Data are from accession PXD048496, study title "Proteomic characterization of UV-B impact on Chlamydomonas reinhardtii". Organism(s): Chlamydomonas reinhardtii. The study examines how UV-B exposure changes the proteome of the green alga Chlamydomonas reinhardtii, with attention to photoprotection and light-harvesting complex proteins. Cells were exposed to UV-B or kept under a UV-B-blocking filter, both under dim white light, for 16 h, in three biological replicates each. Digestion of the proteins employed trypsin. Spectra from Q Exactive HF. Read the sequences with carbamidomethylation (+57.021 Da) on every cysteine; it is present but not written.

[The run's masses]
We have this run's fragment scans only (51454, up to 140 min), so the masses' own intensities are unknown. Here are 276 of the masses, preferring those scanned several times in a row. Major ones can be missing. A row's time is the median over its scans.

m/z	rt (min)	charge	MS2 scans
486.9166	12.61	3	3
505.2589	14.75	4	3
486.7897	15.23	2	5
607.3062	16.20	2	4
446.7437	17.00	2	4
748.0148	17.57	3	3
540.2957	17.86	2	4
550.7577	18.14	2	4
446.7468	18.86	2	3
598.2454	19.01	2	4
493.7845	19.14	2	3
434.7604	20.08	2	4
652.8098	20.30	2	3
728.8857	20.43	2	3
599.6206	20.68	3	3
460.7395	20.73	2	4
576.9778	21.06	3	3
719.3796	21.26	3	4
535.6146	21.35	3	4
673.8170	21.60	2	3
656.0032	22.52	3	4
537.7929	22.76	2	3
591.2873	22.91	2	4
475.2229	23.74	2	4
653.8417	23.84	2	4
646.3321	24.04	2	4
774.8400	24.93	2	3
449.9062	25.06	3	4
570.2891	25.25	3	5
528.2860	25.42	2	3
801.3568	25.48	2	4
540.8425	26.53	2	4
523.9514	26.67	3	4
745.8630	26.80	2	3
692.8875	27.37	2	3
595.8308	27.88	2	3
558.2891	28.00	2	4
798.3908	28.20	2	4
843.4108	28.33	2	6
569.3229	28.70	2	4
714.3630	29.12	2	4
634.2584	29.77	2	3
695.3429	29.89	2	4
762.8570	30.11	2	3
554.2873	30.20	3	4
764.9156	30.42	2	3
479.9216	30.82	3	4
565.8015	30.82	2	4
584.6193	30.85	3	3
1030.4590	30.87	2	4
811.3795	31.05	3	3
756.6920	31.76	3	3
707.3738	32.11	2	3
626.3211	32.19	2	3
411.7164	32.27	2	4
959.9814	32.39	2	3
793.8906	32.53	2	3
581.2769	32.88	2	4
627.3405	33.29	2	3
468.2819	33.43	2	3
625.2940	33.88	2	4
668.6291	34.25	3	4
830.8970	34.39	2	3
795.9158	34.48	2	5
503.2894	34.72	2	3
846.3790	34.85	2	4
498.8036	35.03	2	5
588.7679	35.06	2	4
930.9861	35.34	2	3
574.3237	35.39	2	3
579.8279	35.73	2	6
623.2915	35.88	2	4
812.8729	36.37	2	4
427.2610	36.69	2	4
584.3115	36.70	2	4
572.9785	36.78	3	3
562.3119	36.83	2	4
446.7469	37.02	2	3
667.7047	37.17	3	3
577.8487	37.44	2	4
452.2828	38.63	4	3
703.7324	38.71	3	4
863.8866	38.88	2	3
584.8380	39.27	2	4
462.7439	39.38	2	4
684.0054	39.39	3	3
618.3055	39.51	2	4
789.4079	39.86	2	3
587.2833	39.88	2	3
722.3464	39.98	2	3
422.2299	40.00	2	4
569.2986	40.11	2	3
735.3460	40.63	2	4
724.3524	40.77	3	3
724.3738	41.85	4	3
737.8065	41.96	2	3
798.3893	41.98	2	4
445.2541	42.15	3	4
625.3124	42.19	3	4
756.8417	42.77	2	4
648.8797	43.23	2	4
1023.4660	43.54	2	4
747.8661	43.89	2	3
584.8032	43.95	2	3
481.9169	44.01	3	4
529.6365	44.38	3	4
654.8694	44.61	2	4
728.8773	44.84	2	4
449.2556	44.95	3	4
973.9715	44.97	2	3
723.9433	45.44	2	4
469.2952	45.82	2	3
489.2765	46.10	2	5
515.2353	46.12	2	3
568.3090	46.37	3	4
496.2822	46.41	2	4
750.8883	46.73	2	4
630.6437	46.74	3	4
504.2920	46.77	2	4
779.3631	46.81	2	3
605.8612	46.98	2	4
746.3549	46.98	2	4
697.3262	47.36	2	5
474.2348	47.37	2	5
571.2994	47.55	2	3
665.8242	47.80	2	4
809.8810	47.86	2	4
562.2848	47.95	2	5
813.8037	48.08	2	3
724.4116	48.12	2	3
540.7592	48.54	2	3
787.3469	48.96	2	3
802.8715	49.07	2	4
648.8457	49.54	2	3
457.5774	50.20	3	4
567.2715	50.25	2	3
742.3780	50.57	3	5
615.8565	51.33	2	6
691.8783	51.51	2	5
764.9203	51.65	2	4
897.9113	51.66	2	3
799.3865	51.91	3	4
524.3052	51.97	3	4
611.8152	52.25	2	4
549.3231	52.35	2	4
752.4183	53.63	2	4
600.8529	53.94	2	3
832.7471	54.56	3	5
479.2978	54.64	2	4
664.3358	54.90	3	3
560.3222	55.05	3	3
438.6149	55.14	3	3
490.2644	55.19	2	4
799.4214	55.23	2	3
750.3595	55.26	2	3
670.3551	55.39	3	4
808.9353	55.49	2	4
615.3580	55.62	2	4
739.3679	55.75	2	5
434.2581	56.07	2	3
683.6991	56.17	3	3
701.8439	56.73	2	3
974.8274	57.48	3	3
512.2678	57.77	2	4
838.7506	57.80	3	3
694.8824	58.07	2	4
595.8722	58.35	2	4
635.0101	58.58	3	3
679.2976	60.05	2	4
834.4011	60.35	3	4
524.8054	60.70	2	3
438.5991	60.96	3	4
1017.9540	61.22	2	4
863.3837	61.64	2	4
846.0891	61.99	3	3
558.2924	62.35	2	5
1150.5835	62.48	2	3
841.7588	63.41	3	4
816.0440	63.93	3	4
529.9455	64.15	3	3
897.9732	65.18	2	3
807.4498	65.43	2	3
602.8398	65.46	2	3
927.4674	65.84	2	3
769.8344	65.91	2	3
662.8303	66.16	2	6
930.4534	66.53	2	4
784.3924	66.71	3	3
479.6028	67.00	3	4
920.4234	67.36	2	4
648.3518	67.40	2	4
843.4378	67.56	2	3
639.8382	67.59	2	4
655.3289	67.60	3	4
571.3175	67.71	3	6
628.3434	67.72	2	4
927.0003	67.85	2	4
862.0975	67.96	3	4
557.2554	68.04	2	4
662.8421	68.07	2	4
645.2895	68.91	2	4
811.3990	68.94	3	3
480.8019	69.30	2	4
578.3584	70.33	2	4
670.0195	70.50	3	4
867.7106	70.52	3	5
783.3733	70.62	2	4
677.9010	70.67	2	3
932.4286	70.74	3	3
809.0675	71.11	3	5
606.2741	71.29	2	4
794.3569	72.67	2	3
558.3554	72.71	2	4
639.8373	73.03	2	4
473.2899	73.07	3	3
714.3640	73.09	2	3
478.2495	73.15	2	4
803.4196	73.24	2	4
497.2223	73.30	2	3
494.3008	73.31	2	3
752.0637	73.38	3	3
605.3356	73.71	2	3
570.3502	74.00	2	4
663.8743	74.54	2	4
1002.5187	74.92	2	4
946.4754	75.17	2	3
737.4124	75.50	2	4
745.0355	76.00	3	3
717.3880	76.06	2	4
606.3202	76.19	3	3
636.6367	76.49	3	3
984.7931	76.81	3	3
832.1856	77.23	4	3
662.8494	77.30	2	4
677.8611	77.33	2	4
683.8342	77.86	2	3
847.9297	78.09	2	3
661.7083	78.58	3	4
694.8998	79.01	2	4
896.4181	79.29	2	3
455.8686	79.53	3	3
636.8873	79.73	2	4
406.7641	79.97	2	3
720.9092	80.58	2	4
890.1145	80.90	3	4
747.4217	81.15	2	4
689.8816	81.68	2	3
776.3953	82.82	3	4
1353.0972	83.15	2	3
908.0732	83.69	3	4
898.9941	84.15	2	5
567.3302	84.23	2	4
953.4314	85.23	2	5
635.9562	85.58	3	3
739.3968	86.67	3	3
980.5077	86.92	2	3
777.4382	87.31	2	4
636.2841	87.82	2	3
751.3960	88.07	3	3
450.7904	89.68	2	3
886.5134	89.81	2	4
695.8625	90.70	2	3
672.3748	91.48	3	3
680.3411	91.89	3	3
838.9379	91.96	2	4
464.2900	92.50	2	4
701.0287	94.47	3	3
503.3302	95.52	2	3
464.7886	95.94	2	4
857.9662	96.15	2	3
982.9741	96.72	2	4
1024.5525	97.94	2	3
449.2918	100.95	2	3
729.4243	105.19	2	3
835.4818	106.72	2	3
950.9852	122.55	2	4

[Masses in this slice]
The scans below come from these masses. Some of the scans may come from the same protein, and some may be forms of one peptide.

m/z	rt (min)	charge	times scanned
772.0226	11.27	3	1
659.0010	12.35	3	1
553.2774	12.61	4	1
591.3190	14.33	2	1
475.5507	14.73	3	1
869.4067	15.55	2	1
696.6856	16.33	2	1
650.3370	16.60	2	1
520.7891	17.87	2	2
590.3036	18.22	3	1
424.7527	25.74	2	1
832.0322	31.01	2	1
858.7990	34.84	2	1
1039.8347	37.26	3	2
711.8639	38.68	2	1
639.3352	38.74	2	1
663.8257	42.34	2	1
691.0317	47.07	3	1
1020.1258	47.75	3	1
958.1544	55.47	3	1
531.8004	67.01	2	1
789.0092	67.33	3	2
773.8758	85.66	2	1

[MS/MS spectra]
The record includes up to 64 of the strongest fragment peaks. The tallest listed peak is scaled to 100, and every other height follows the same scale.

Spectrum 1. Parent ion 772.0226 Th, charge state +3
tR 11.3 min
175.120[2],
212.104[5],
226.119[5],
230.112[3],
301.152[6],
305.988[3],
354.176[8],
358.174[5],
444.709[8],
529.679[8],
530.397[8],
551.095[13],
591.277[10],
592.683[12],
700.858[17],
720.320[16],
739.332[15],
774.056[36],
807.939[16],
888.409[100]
Peptide call: ASAAASQPQQQEQTPAEEDTAR
Certainty: high
Other possibilities: n/a
Source protein: Coenzyme Q-binding protein COQ10 START domain-containing protein (CHLRE_09g400627v5, A0A2K3DEZ2)
Peak annotations:
* 888.41 = y8
* 720.32 = y6
* 591.28 = y5
* 354.18 = b5-18
* 444.71 = y8^2+
* 301.15 = b4
* 358.17 = int(AASQ)
* 212.10 = b3-18
* 226.12 = int(QP)
* 230.11 = b3
* 175.12 = y1

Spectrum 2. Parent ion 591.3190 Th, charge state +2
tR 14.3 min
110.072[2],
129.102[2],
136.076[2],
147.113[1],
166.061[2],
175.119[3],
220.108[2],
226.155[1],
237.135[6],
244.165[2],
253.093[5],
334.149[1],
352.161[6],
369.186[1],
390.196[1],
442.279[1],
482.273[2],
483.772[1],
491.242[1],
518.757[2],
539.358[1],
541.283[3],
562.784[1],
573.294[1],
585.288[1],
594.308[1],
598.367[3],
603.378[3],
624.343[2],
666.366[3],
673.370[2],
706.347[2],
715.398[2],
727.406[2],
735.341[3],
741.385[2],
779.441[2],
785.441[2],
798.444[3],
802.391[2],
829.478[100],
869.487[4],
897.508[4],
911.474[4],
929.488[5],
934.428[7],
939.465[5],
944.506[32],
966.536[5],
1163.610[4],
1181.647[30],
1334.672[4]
Peptide call: GSAPAAEGVAVPR
Certainty: high
Other possibilities: n/a
Source protein: Smr domain-containing protein (CHLRE_10g418400v5, A0A2K3D8Y7)
Peak annotations:
* 966.54 = y10
* 869.49 = y9
* 798.44 = y8
* 598.37 = y6
* 175.12 = y1
* 727.41 = y7
* 483.77 = y10^2+
* 442.28 = y4
Likely also present: VHDPELLTTR (2+, m/z 590.82): b2 237.14, b3 352.16, y5 603.38, y7 829.48, y8 944.51

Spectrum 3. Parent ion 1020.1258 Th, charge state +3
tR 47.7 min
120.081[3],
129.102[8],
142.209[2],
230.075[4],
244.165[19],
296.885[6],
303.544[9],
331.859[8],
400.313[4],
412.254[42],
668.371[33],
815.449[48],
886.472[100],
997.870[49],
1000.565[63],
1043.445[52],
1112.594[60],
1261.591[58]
Peptide call: AAKPAASAFALLGEDGGDDEEDEEEEPAPK
Certainty: low
Other possibilities: n/a
Source protein: Eukaryotic translation initiation factor 5B (CHLRE_02g078100v5, A0A2K3E0D8), if the peptide is right
Peak annotations:
* 886.47 = b10
* 1043.45 = y9
* 815.45 = b9
* 412.25 = y4
* 668.37 = b8
* 244.17 = y2
* 129.10 = y1-18
* 230.08 = int(DGG)
* 120.08 = Imm-F

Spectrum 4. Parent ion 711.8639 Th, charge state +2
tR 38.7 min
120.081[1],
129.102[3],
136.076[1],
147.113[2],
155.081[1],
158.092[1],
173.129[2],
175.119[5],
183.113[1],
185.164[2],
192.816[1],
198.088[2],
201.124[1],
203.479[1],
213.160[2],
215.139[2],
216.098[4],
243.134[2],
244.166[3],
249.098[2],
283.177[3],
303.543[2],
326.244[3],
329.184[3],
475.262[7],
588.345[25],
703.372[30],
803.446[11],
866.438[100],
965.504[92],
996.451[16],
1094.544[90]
Peptide call: AGSLEVYDLGAATR
Certainty: very high
Other possibilities: n/a
Source protein: Small-subunit processome Utp12 domain-containing protein (CHLRE_10g438700v5, A0A2K3DAC8)
Peak annotations:
* 866.44 = y8
* 965.50 = y9
* 1094.54 = y10
* 703.37 = y7
* 588.35 = y6
* 475.26 = y5
* 175.12 = y1
* 216.10 = b3
* 329.18 = b4
* 215.14 = int(LE-28)
* 243.13 = int(LE)
* 198.09 = b3-18
* 173.13 = int(SL-28)
* 136.08 = Imm-Y
* 201.12 = int(SL)
* 158.09 = y1-17
* 183.11 = int(SL-18)

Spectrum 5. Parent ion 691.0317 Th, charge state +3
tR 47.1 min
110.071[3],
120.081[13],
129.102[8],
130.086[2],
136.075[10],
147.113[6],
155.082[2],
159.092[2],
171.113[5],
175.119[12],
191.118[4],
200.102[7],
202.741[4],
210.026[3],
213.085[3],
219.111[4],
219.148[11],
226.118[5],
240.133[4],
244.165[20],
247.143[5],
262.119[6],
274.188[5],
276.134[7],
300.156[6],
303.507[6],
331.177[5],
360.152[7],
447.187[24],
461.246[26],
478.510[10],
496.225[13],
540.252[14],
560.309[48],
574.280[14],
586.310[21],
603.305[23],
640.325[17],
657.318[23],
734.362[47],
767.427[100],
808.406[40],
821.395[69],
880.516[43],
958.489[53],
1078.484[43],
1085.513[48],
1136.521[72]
Peptide call: IGPQHQAGSDSLLTSATFIK
Certainty: high
Other possibilities: n/a
Source protein: poly(A)-specific ribonuclease (CHLRE_03g157300v5, A0A2K3DW42)
Peak annotations:
* 767.43 = y7
* 880.52 = y8
* 1078.48 = b11
* 120.08 = Imm-F
* 496.23 = b10^2+
* 129.10 = y1-18
* 147.11 = y1
* 331.18 = b6^2+
* 171.11 = b2
* 110.07 = Imm-H
* 130.09 = y1-17

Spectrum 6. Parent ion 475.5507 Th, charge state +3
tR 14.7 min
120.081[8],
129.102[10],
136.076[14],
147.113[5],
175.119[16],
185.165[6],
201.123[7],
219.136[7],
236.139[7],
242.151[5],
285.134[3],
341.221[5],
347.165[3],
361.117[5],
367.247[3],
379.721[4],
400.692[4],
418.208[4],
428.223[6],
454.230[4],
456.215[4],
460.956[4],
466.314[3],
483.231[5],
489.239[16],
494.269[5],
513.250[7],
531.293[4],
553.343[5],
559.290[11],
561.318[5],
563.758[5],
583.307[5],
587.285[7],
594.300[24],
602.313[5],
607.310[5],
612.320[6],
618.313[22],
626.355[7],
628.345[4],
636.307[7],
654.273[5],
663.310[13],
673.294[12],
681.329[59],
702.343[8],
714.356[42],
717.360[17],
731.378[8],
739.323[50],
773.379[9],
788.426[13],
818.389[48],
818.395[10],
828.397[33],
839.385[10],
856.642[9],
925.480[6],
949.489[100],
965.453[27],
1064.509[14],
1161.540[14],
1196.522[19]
Peptide call: VEACFHSSAFNR
Certainty: very high
Other possibilities: n/a
Source protein: Uncharacterized protein (CHLRE_17g734516v5, A8IW48)
Peak annotations:
* 681.33 = y6
* 818.39 = y7
* 965.45 = y8
* 594.30 = y5
* 1196.52 = y10
* 175.12 = y1
* 663.31 = y6-18
* 120.08 = Imm-F
* 201.12 = a2
* 654.27 = y11-18^2+
* 361.12 = int(EAC)
* 483.23 = y8^2+
* 400.69 = y7-18^2+

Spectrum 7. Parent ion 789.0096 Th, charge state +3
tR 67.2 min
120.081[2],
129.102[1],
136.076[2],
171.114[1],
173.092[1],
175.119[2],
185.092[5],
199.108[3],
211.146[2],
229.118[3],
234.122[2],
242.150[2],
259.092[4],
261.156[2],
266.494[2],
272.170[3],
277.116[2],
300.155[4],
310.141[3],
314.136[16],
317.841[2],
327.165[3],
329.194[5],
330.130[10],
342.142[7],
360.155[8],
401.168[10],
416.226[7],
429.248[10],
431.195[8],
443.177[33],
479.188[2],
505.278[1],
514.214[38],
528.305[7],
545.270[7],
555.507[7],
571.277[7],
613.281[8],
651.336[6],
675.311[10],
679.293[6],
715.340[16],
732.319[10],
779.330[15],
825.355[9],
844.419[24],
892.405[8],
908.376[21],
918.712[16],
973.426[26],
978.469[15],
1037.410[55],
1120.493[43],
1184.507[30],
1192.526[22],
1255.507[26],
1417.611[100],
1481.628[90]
Peptide call: [+42.0106]-AAEEAVEAAPEAFEESM[+15.9949]ESGPR
Certainty: high
Other possibilities: n/a
Source protein: Uncharacterized protein (CHLRE_02g084000v5, A8I8A6)
Peak annotations:
* 1481.63 = y13
* 1037.41 = y9
* 1120.49 = y10-64
* 514.21 = b5
* 443.18 = b4
* 1184.51 = y10
* 973.43 = y9-64
* 1255.51 = y11
* 908.38 = y8
* 715.34 = y7-64
* 314.14 = b3
* 779.33 = y7
* 732.32 = y13-18^2+
* 330.13 = int(AEE)
* 401.17 = int(AEEA)
* 613.28 = b6
* 545.27 = y5
* 416.23 = y4
* 329.19 = y3
* 185.09 = b2
* 300.16 = int(EAV)
* 259.09 = int(EE)
* 229.12 = int(VE)
* 272.17 = y2
* 277.12 = int(FE)
* 120.08 = Imm-F
* 175.12 = y1
* 171.11 = int(AV)

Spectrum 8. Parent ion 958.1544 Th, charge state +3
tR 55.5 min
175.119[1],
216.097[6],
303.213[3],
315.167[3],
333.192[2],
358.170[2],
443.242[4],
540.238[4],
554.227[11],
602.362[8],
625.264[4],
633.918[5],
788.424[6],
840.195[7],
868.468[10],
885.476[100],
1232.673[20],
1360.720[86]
Peptide call: TNVQDGEAGGITQQIGATFVPADAVEKR
Certainty: high
Other possibilities: n/a
Source protein: Eukaryotic translation initiation factor 5B (CHLRE_02g078100v5, A0A2K3E0D8)
Peak annotations:
* 885.48 = y8
* 1360.72 = y13
* 1232.67 = y11
* 602.36 = y5
* 788.42 = y7
* 216.10 = b2
* 443.24 = y8^2+
* 540.24 = b5-18
* 303.21 = y2
* 315.17 = b3
* 358.17 = int(TQQ)
* 175.12 = y1

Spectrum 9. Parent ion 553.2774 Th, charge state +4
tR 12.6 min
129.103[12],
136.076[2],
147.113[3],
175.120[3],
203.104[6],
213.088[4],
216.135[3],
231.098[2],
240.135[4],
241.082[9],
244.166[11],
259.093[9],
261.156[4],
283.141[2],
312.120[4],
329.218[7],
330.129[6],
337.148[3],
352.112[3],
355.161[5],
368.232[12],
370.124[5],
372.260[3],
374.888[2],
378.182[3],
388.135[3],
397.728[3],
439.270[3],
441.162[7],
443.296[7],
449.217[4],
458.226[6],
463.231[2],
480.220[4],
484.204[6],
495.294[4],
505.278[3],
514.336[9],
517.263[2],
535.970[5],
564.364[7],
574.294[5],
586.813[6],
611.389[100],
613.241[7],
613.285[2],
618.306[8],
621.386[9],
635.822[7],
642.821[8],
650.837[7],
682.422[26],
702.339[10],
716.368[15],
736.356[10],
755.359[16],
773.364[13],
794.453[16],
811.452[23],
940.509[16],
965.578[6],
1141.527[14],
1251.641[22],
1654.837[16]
Peptide call: SKLPGAEEEAEEEEAPAAKPK
Certainty: very high
Other possibilities: n/a
Source protein: Eukaryotic translation initiation factor 5B (CHLRE_02g078100v5, A0A2K3E0D8)
Peak annotations:
* 611.39 = y6
* 682.42 = y7
* 811.45 = y8
* 1251.64 = y12-18
* 794.45 = y8-17
* 940.51 = y9
* 755.36 = y14-18^2+
* 1141.53 = b11
* 368.23 = int(PAAK)
* 129.10 = y1-18
* 244.17 = y2
* 241.08 = int(EE-18)
* 259.09 = int(EE)
* 514.34 = y5
* 443.30 = y4
* 329.22 = b3
* 484.20 = int(PGAEE)
* 330.13 = int(AEE)
* 370.12 = int(EEE-18)
* 355.16 = int(PGAE)
* 240.14 = int(APA)
* 312.12 = int(AEE-18)
* 397.73 = y8-17^2+
* 388.14 = int(EEE)
* 216.14 = b2
* 147.11 = y1
* 372.26 = y3
* 231.10 = int(EE-28)

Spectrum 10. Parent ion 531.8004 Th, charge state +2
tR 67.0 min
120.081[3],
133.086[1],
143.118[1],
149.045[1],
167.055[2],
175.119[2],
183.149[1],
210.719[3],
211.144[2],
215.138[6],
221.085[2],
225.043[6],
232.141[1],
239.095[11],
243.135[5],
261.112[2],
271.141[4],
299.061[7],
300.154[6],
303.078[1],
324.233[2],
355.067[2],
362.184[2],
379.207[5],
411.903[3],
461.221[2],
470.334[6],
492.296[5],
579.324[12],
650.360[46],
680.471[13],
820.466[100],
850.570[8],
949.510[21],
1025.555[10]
Peptide call: LEGIASLFGR
Certainty: very high
Other possibilities: n/a
Source protein: Uncharacterized protein (CHLRE_03g207000v5, A8IX68)
Peak annotations:
* 820.47 = y8
* 650.36 = y6
* 949.51 = y9
* 579.32 = y5
* 300.15 = b3
* 215.14 = a2
* 243.14 = b2
* 492.30 = y4
* 379.21 = y3
* 120.08 = Imm-F
* 362.18 = y3-17
* 175.12 = y1
* 232.14 = y2

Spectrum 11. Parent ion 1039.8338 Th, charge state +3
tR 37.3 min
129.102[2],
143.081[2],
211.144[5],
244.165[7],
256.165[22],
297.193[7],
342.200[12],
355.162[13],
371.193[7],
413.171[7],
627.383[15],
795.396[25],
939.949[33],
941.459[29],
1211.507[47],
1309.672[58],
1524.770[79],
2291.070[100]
Peptide call: AALLDLDDPDAEPEQSGAAAEPAQDSPAKPK
Certainty: high
Other possibilities: n/a
Source protein: Eukaryotic translation initiation factor 5B (CHLRE_02g078100v5, A0A2K3E0D8)
Peak annotations:
* 2291.07 = y23
* 1524.77 = y16
* 1309.67 = y13
* 939.95 = y19^2+
* 256.17 = b3
* 627.38 = y6
* 355.16 = int(PEQ)
* 342.20 = int(LLD)
* 244.17 = y2
* 297.19 = int(PAK)
* 129.10 = y1-18
* 143.08 = b2

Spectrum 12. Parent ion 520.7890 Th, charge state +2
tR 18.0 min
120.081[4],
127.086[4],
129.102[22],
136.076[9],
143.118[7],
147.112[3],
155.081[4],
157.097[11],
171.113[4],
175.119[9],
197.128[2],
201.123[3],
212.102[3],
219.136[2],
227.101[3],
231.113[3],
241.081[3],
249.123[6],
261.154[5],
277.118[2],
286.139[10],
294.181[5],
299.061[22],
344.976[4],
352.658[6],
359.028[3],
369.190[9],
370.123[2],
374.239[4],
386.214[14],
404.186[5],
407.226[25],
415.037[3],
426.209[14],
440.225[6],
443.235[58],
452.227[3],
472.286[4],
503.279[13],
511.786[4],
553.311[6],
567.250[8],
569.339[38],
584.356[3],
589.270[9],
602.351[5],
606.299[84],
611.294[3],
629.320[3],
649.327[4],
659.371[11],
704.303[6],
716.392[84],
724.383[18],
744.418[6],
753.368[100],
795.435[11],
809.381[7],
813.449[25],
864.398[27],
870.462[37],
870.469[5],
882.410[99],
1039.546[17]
Peptide call: GLGPGGVELNK
Certainty: very high
Other possibilities: n/a
Source protein: Uncharacterized protein (CHLRE_17g738000v5, A0A2K3CRI8)
Peak annotations:
* 716.39 = y7
* 813.45 = y8
* 407.23 = y8^2+
* 129.10 = y1-18
* 503.28 = y4
* 795.44 = y8-18
* 659.37 = y6
* 286.14 = int(GVE)
* 143.12 = a2
* 870.47 = y9
* 261.15 = y2
* 602.35 = y5
* 649.33 = b8-18
* 511.79 = parent-18^2+
* 171.11 = b2
* 374.24 = y3
* 147.11 = y1
* 212.10 = int(GPG)

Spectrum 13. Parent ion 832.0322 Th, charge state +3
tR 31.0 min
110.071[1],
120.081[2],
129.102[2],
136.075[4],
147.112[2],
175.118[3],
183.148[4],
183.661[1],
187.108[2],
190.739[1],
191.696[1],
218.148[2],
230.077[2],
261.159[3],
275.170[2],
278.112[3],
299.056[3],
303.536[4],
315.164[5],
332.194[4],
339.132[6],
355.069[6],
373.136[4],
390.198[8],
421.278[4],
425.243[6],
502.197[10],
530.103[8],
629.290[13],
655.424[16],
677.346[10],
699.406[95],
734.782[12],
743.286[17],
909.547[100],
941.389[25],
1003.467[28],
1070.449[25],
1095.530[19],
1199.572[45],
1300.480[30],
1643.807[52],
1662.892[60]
Peptide call: none found

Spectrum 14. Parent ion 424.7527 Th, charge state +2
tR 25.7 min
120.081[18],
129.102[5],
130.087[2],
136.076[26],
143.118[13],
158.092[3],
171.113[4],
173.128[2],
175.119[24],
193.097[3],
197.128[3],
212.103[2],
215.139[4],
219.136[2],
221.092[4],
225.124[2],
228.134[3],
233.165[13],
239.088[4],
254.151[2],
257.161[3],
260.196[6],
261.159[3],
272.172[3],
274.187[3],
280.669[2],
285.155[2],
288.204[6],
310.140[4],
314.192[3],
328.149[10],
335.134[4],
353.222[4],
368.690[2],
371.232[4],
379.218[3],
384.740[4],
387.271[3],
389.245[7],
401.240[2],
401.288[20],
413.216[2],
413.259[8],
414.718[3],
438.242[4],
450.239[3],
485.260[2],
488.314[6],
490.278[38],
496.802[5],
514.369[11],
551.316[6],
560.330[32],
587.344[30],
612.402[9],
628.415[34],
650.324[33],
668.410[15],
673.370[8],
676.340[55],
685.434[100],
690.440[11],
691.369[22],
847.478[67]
Peptide call: YGNILLR
Certainty: very high
Other possibilities: n/a
Source protein: ER membrane protein complex subunit 2 (CHLRE_13g579950v5, A0A2K3D0B1)
Peak annotations:
* 685.43 = y6
* 628.42 = y5
* 136.08 = Imm-Y
* 175.12 = y1
* 401.29 = y3
* 668.41 = y6-17
* 514.37 = y4
* 288.20 = y2
* 221.09 = b2
* 335.13 = b3
* 158.09 = y1-17
* 193.10 = a2
* 285.16 = int(GNI)

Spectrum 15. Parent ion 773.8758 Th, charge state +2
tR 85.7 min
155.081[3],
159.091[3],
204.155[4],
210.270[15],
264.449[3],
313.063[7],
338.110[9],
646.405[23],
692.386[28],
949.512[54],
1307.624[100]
Peptide call: AAPGGEDWAFLWAR
Certainty: low
Other possibilities: n/a
Source protein: Thioredoxin domain-containing protein (CHLRE_02g094100v5, A8I9L1), if the peptide is right
Peak annotations:
* 1307.62 = y11
* 949.51 = y7
* 692.39 = y5
* 159.09 = Imm-W
* 155.08 = int(PG)

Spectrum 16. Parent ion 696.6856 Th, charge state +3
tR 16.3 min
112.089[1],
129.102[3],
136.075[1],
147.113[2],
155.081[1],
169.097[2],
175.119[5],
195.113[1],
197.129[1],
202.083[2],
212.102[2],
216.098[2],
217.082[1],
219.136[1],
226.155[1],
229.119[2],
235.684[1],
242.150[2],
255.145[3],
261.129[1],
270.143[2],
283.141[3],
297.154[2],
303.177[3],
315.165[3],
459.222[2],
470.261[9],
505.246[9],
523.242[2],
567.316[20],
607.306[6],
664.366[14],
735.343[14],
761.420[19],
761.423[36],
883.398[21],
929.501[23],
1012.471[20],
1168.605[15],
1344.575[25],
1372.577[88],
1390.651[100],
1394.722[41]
Peptide call: SLTM[+15.9949]ASGAAAPGGAPAPPPPPEK
Certainty: high
Other possibilities: n/a
Source protein: C2 domain-containing protein (CHLRE_12g559450v5, A0A2K3D5L8)
Peak annotations:
* 929.50 = y9
* 567.32 = y5
* 761.42 = y7
* 664.37 = y6
* 735.34 = b8
* 470.26 = y4
* 129.10 = y1-18
* 147.11 = y1

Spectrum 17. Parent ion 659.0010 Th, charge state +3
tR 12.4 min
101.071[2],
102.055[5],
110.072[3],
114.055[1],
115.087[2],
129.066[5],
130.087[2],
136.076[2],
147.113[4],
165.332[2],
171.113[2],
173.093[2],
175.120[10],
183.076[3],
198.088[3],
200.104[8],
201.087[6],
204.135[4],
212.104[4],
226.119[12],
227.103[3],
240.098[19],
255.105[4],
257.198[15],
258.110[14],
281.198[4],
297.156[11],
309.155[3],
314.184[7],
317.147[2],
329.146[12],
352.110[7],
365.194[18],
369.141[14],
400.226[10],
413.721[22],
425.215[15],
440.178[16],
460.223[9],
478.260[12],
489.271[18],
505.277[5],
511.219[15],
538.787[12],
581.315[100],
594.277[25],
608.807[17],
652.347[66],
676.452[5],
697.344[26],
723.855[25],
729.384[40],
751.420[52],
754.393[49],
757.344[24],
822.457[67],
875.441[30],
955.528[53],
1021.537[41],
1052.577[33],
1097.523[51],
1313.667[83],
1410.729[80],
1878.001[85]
Peptide call: AGEAQAEPQAQAAVAPATHR picked at isotope +1
Certainty: high
Other possibilities: n/a
Source protein: Nucleolar pre-ribosomal-associated protein 1 N-terminal domain-containing protein (CHLRE_02g074300v5, A0A2K3E009)
Peak annotations:
* 581.32 = y5
* 822.46 = y8
* 652.35 = y6
* 751.42 = y7
* 240.10 = b3-18
* 440.18 = b5-17
* 511.22 = b6-17
* 425.22 = int(PQAQ)
* 258.11 = b3
* 329.15 = b4
* 297.16 = int(PQA)
* 175.12 = y1
* 129.07 = b2
* 102.06 = Imm-E
* 110.07 = Imm-H
* 101.07 = a2

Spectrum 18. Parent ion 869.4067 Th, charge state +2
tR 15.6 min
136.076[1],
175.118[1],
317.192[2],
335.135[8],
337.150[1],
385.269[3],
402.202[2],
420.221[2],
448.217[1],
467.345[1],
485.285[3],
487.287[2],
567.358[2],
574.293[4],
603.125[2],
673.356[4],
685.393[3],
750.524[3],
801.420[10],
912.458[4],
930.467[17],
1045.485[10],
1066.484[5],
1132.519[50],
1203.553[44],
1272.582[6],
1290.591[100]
Peptide call: YGNLSASDEQVQEAAR
Certainty: very high
Other possibilities: n/a
Source protein: ATP-binding cassette half-transporter cadmium sensitive 1 (Cds1, Q6VTH1)
Peak annotations:
* 1290.59 = y12
* 1132.52 = y10
* 1203.55 = y11
* 930.47 = y8
* 1045.49 = y9
* 801.42 = y7
* 335.14 = b3
* 1272.58 = y12-18
* 673.36 = y6
* 574.29 = y5
* 912.46 = y8-18
* 420.22 = a4
* 317.19 = y3
* 175.12 = y1
* 448.22 = b4
* 136.08 = Imm-Y

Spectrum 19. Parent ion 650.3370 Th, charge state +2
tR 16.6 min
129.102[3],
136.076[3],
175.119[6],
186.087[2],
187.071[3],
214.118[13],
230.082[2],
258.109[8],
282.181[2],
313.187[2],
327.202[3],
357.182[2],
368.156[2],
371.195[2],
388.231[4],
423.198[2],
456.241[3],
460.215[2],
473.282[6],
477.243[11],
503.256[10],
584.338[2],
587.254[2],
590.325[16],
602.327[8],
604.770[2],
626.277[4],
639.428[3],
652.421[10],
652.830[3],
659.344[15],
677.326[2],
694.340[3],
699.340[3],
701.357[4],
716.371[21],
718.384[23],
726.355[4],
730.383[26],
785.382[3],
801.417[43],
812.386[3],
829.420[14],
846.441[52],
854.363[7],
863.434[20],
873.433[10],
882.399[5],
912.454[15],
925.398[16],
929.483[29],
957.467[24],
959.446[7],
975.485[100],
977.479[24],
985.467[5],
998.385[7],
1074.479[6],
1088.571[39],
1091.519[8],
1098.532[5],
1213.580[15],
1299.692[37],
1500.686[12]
Peptide call: GEALQAAGEAAVGR
Certainty: very high
Other possibilities: n/a
Source protein: MICOS complex subunit MIC60 (CHLRE_08g358950v5, A0A2K3DGB1)
Peak annotations:
* 801.42 = y9
* 929.48 = y10
* 730.38 = y8
* 659.34 = y7
* 912.45 = y10-17
* 602.33 = y6
* 258.11 = b3
* 473.28 = y5
* 175.12 = y1
* 456.24 = y10-18^2+
* 187.07 = b2
* 371.20 = b4
* 313.19 = int(ALQ)
* 357.18 = y8-17^2+

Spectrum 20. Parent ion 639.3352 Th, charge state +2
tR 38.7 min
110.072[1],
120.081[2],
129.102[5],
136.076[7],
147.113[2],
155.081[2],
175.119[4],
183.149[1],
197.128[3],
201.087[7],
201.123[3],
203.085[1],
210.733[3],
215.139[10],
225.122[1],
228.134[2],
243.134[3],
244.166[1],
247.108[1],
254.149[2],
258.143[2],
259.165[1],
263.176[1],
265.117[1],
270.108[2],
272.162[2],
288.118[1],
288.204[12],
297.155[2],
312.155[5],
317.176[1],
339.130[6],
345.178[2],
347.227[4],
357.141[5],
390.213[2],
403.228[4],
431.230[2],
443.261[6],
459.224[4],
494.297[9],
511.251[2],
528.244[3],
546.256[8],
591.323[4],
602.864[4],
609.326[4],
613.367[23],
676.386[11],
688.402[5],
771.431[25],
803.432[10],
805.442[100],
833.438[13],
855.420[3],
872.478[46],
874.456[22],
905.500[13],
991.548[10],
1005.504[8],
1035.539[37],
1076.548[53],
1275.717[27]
Peptide call: TVAMADDVLSVR picked at isotope +1
Certainty: high
Other possibilities: EIYTGTPIDLR (very low)
Source protein: Small-subunit processome Utp12 domain-containing protein (CHLRE_10g438700v5, A0A2K3DAC8)
Peak annotations (top candidate):
* 1076.55 = y10
* 874.46 = y8
* 803.43 = y7
* 1005.50 = y9
* 688.40 = y6
* 175.12 = y1
* 201.12 = b2
* 272.16 = b3
* 254.15 = b3-18
* 244.17 = a3

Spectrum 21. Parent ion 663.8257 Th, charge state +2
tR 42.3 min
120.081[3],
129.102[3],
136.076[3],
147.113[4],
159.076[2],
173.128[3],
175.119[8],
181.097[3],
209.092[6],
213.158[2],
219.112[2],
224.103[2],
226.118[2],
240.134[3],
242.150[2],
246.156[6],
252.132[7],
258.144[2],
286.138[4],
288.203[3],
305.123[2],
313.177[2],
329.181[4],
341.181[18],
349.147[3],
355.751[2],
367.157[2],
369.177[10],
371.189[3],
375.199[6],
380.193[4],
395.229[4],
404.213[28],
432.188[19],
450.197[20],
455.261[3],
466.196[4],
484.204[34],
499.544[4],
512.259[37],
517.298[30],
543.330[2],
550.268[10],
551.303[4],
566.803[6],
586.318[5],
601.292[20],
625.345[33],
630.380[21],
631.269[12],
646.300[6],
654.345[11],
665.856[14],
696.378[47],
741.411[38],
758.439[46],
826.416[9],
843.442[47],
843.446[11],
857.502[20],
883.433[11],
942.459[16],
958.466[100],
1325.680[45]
Peptide call: [-17.0265]-QSGIDFALHEAR
Certainty: very high
Other possibilities: n/a
Source protein: poly(A)-specific ribonuclease (CHLRE_03g157300v5, A0A2K3DW42)
Peak annotations:
* 958.47 = y8
* 696.38 = y6
* 512.26 = y4
* 484.20 = b5
* 625.35 = y5
* 341.18 = a4
* 631.27 = b6
* 843.45 = y7
* 369.18 = b4
* 826.42 = y7-17
* 175.12 = y1
* 246.16 = y2
* 375.20 = y3
* 286.14 = int(GID)
* 380.19 = int(LHE)
* 466.20 = b5-18
* 120.08 = Imm-F
* 240.13 = int(SGI-18)
* 258.14 = int(SGI)

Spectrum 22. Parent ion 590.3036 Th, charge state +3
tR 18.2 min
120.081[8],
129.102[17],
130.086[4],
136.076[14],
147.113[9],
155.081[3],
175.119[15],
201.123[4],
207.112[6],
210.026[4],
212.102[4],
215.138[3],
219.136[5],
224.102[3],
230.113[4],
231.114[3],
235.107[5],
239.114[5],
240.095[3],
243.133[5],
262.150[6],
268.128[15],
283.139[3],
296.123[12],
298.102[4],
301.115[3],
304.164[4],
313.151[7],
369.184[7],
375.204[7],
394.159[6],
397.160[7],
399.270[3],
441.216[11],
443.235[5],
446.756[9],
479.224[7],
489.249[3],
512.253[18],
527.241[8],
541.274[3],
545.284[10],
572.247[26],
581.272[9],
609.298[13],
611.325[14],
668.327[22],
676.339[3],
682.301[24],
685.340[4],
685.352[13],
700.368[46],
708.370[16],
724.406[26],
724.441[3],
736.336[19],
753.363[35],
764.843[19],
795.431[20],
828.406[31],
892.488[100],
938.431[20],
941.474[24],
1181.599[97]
Peptide call: YATQLN[+0.9840]GQPALVAHER
Certainty: high
Other possibilities: n/a
Source protein: Uncharacterized protein (CHLRE_17g734516v5, A8IW48)
Peak annotations:
* 892.49 = y8
* 724.41 = y6
* 795.43 = y7
* 512.25 = y4
* 708.37 = y13-18^2+
* 175.12 = y1
* 611.33 = y5
* 136.08 = Imm-Y
* 441.22 = y3
* 446.76 = y8^2+
* 207.11 = a2
* 235.11 = b2
* 304.16 = y2
* 301.12 = int(N[+0.9840]GQ)
* 283.14 = int(GQP)

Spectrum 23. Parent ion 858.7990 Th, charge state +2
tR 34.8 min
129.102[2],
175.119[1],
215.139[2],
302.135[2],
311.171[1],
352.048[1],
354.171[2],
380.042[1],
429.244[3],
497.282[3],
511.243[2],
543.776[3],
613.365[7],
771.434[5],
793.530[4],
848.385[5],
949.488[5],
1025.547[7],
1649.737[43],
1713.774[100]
Peptide call: unassigned

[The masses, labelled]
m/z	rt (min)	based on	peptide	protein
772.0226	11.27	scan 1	ASAAASQPQQQEQTPAEEDTAR	Coenzyme Q-binding protein COQ10 START domain-containing protein (A0A2K3DEZ2)
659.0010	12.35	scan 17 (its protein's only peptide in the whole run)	AGEAQAEPQAQAAVAPATHR picked at isotope +1	Nucleolar pre-ribosomal-associated protein 1 N-terminal domain-containing protein (A0A2K3E009) (rests on one peptide)
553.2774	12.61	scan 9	SKLPGAEEEAEEEEAPAAKPK	Eukaryotic translation initiation factor 5B (A0A2K3E0D8)
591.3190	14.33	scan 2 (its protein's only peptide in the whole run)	GSAPAAEGVAVPR	Smr domain-containing protein (A0A2K3D8Y7) (rests on one peptide)
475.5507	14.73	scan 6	VEACFHSSAFNR	Uncharacterized protein (A8IW48)
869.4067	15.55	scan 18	YGNLSASDEQVQEAAR	Cds1
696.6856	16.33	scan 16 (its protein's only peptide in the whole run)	SLTM[+15.9949]ASGAAAPGGAPAPPPPPEK	C2 domain-containing protein (A0A2K3D5L8) (rests on one peptide)
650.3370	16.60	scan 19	GEALQAAGEAAVGR	MICOS complex subunit MIC60 (A0A2K3DGB1)
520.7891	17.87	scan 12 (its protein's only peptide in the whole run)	GLGPGGVELNK	Uncharacterized protein (A0A2K3CRI8) (rests on one peptide)
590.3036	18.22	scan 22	YATQLN[+0.9840]GQPALVAHER	Uncharacterized protein (A8IW48)
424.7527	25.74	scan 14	YGNILLR	ER membrane protein complex subunit 2 (A0A2K3D0B1)
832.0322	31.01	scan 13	not assigned	-
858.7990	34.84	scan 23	not assigned	-
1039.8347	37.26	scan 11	AALLDLDDPDAEPEQSGAAAEPAQDSPAKPK	Eukaryotic translation initiation factor 5B (A0A2K3E0D8)
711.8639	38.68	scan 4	AGSLEVYDLGAATR	Small-subunit processome Utp12 domain-containing protein (A0A2K3DAC8)
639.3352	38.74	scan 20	TVAMADDVLSVR picked at isotope +1	Small-subunit processome Utp12 domain-containing protein (A0A2K3DAC8)
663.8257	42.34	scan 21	[-17.0265]-QSGIDFALHEAR	poly(A)-specific ribonuclease (A0A2K3DW42)
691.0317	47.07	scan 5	IGPQHQAGSDSLLTSATFIK	poly(A)-specific ribonuclease (A0A2K3DW42)
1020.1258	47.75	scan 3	AAKPAASAFALLGEDGGDDEEDEEEEPAPK (uncertain)	Eukaryotic translation initiation factor 5B (A0A2K3E0D8), if the peptide is right
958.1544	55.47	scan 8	TNVQDGEAGGITQQIGATFVPADAVEKR	Eukaryotic translation initiation factor 5B (A0A2K3E0D8)
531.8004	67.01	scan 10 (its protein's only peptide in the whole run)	LEGIASLFGR	Uncharacterized protein (A8IX68) (rests on one peptide)
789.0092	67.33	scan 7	[+42.0106]-AAEEAVEAAPEAFEESM[+15.9949]ESGPR	Uncharacterized protein (A8I8A6)
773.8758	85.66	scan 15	AAPGGEDWAFLWAR (uncertain)	Thioredoxin domain-containing protein (A8I9L1), if the peptide is right

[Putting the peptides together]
- Scans 4 and 20: 2 peptides of Small-subunit processome Utp12 domain-containing protein (CHLRE_10g438700v5, A0A2K3DAC8). These scans cover residues 492-505 and 567-578 of its 963 residues.
- Scans 5 and 21: 2 peptides of poly(A)-specific ribonuclease (CHLRE_03g157300v5, A0A2K3DW42). These scans cover residues 104-115 and 207-226 of its 263 residues.
- Scans 6 and 22: 2 peptides of Uncharacterized protein (CHLRE_17g734516v5, A8IW48). These scans cover residues 42-53 and 262-277 of its 402 residues.
- Scans 8, 9 and 11: 3 peptides of Eukaryotic translation initiation factor 5B (CHLRE_02g078100v5, A0A2K3E0D8). These scans cover residues 6-36, 276-296 and 1087-1114 of its 1659 residues. Scan 3 may belong here too.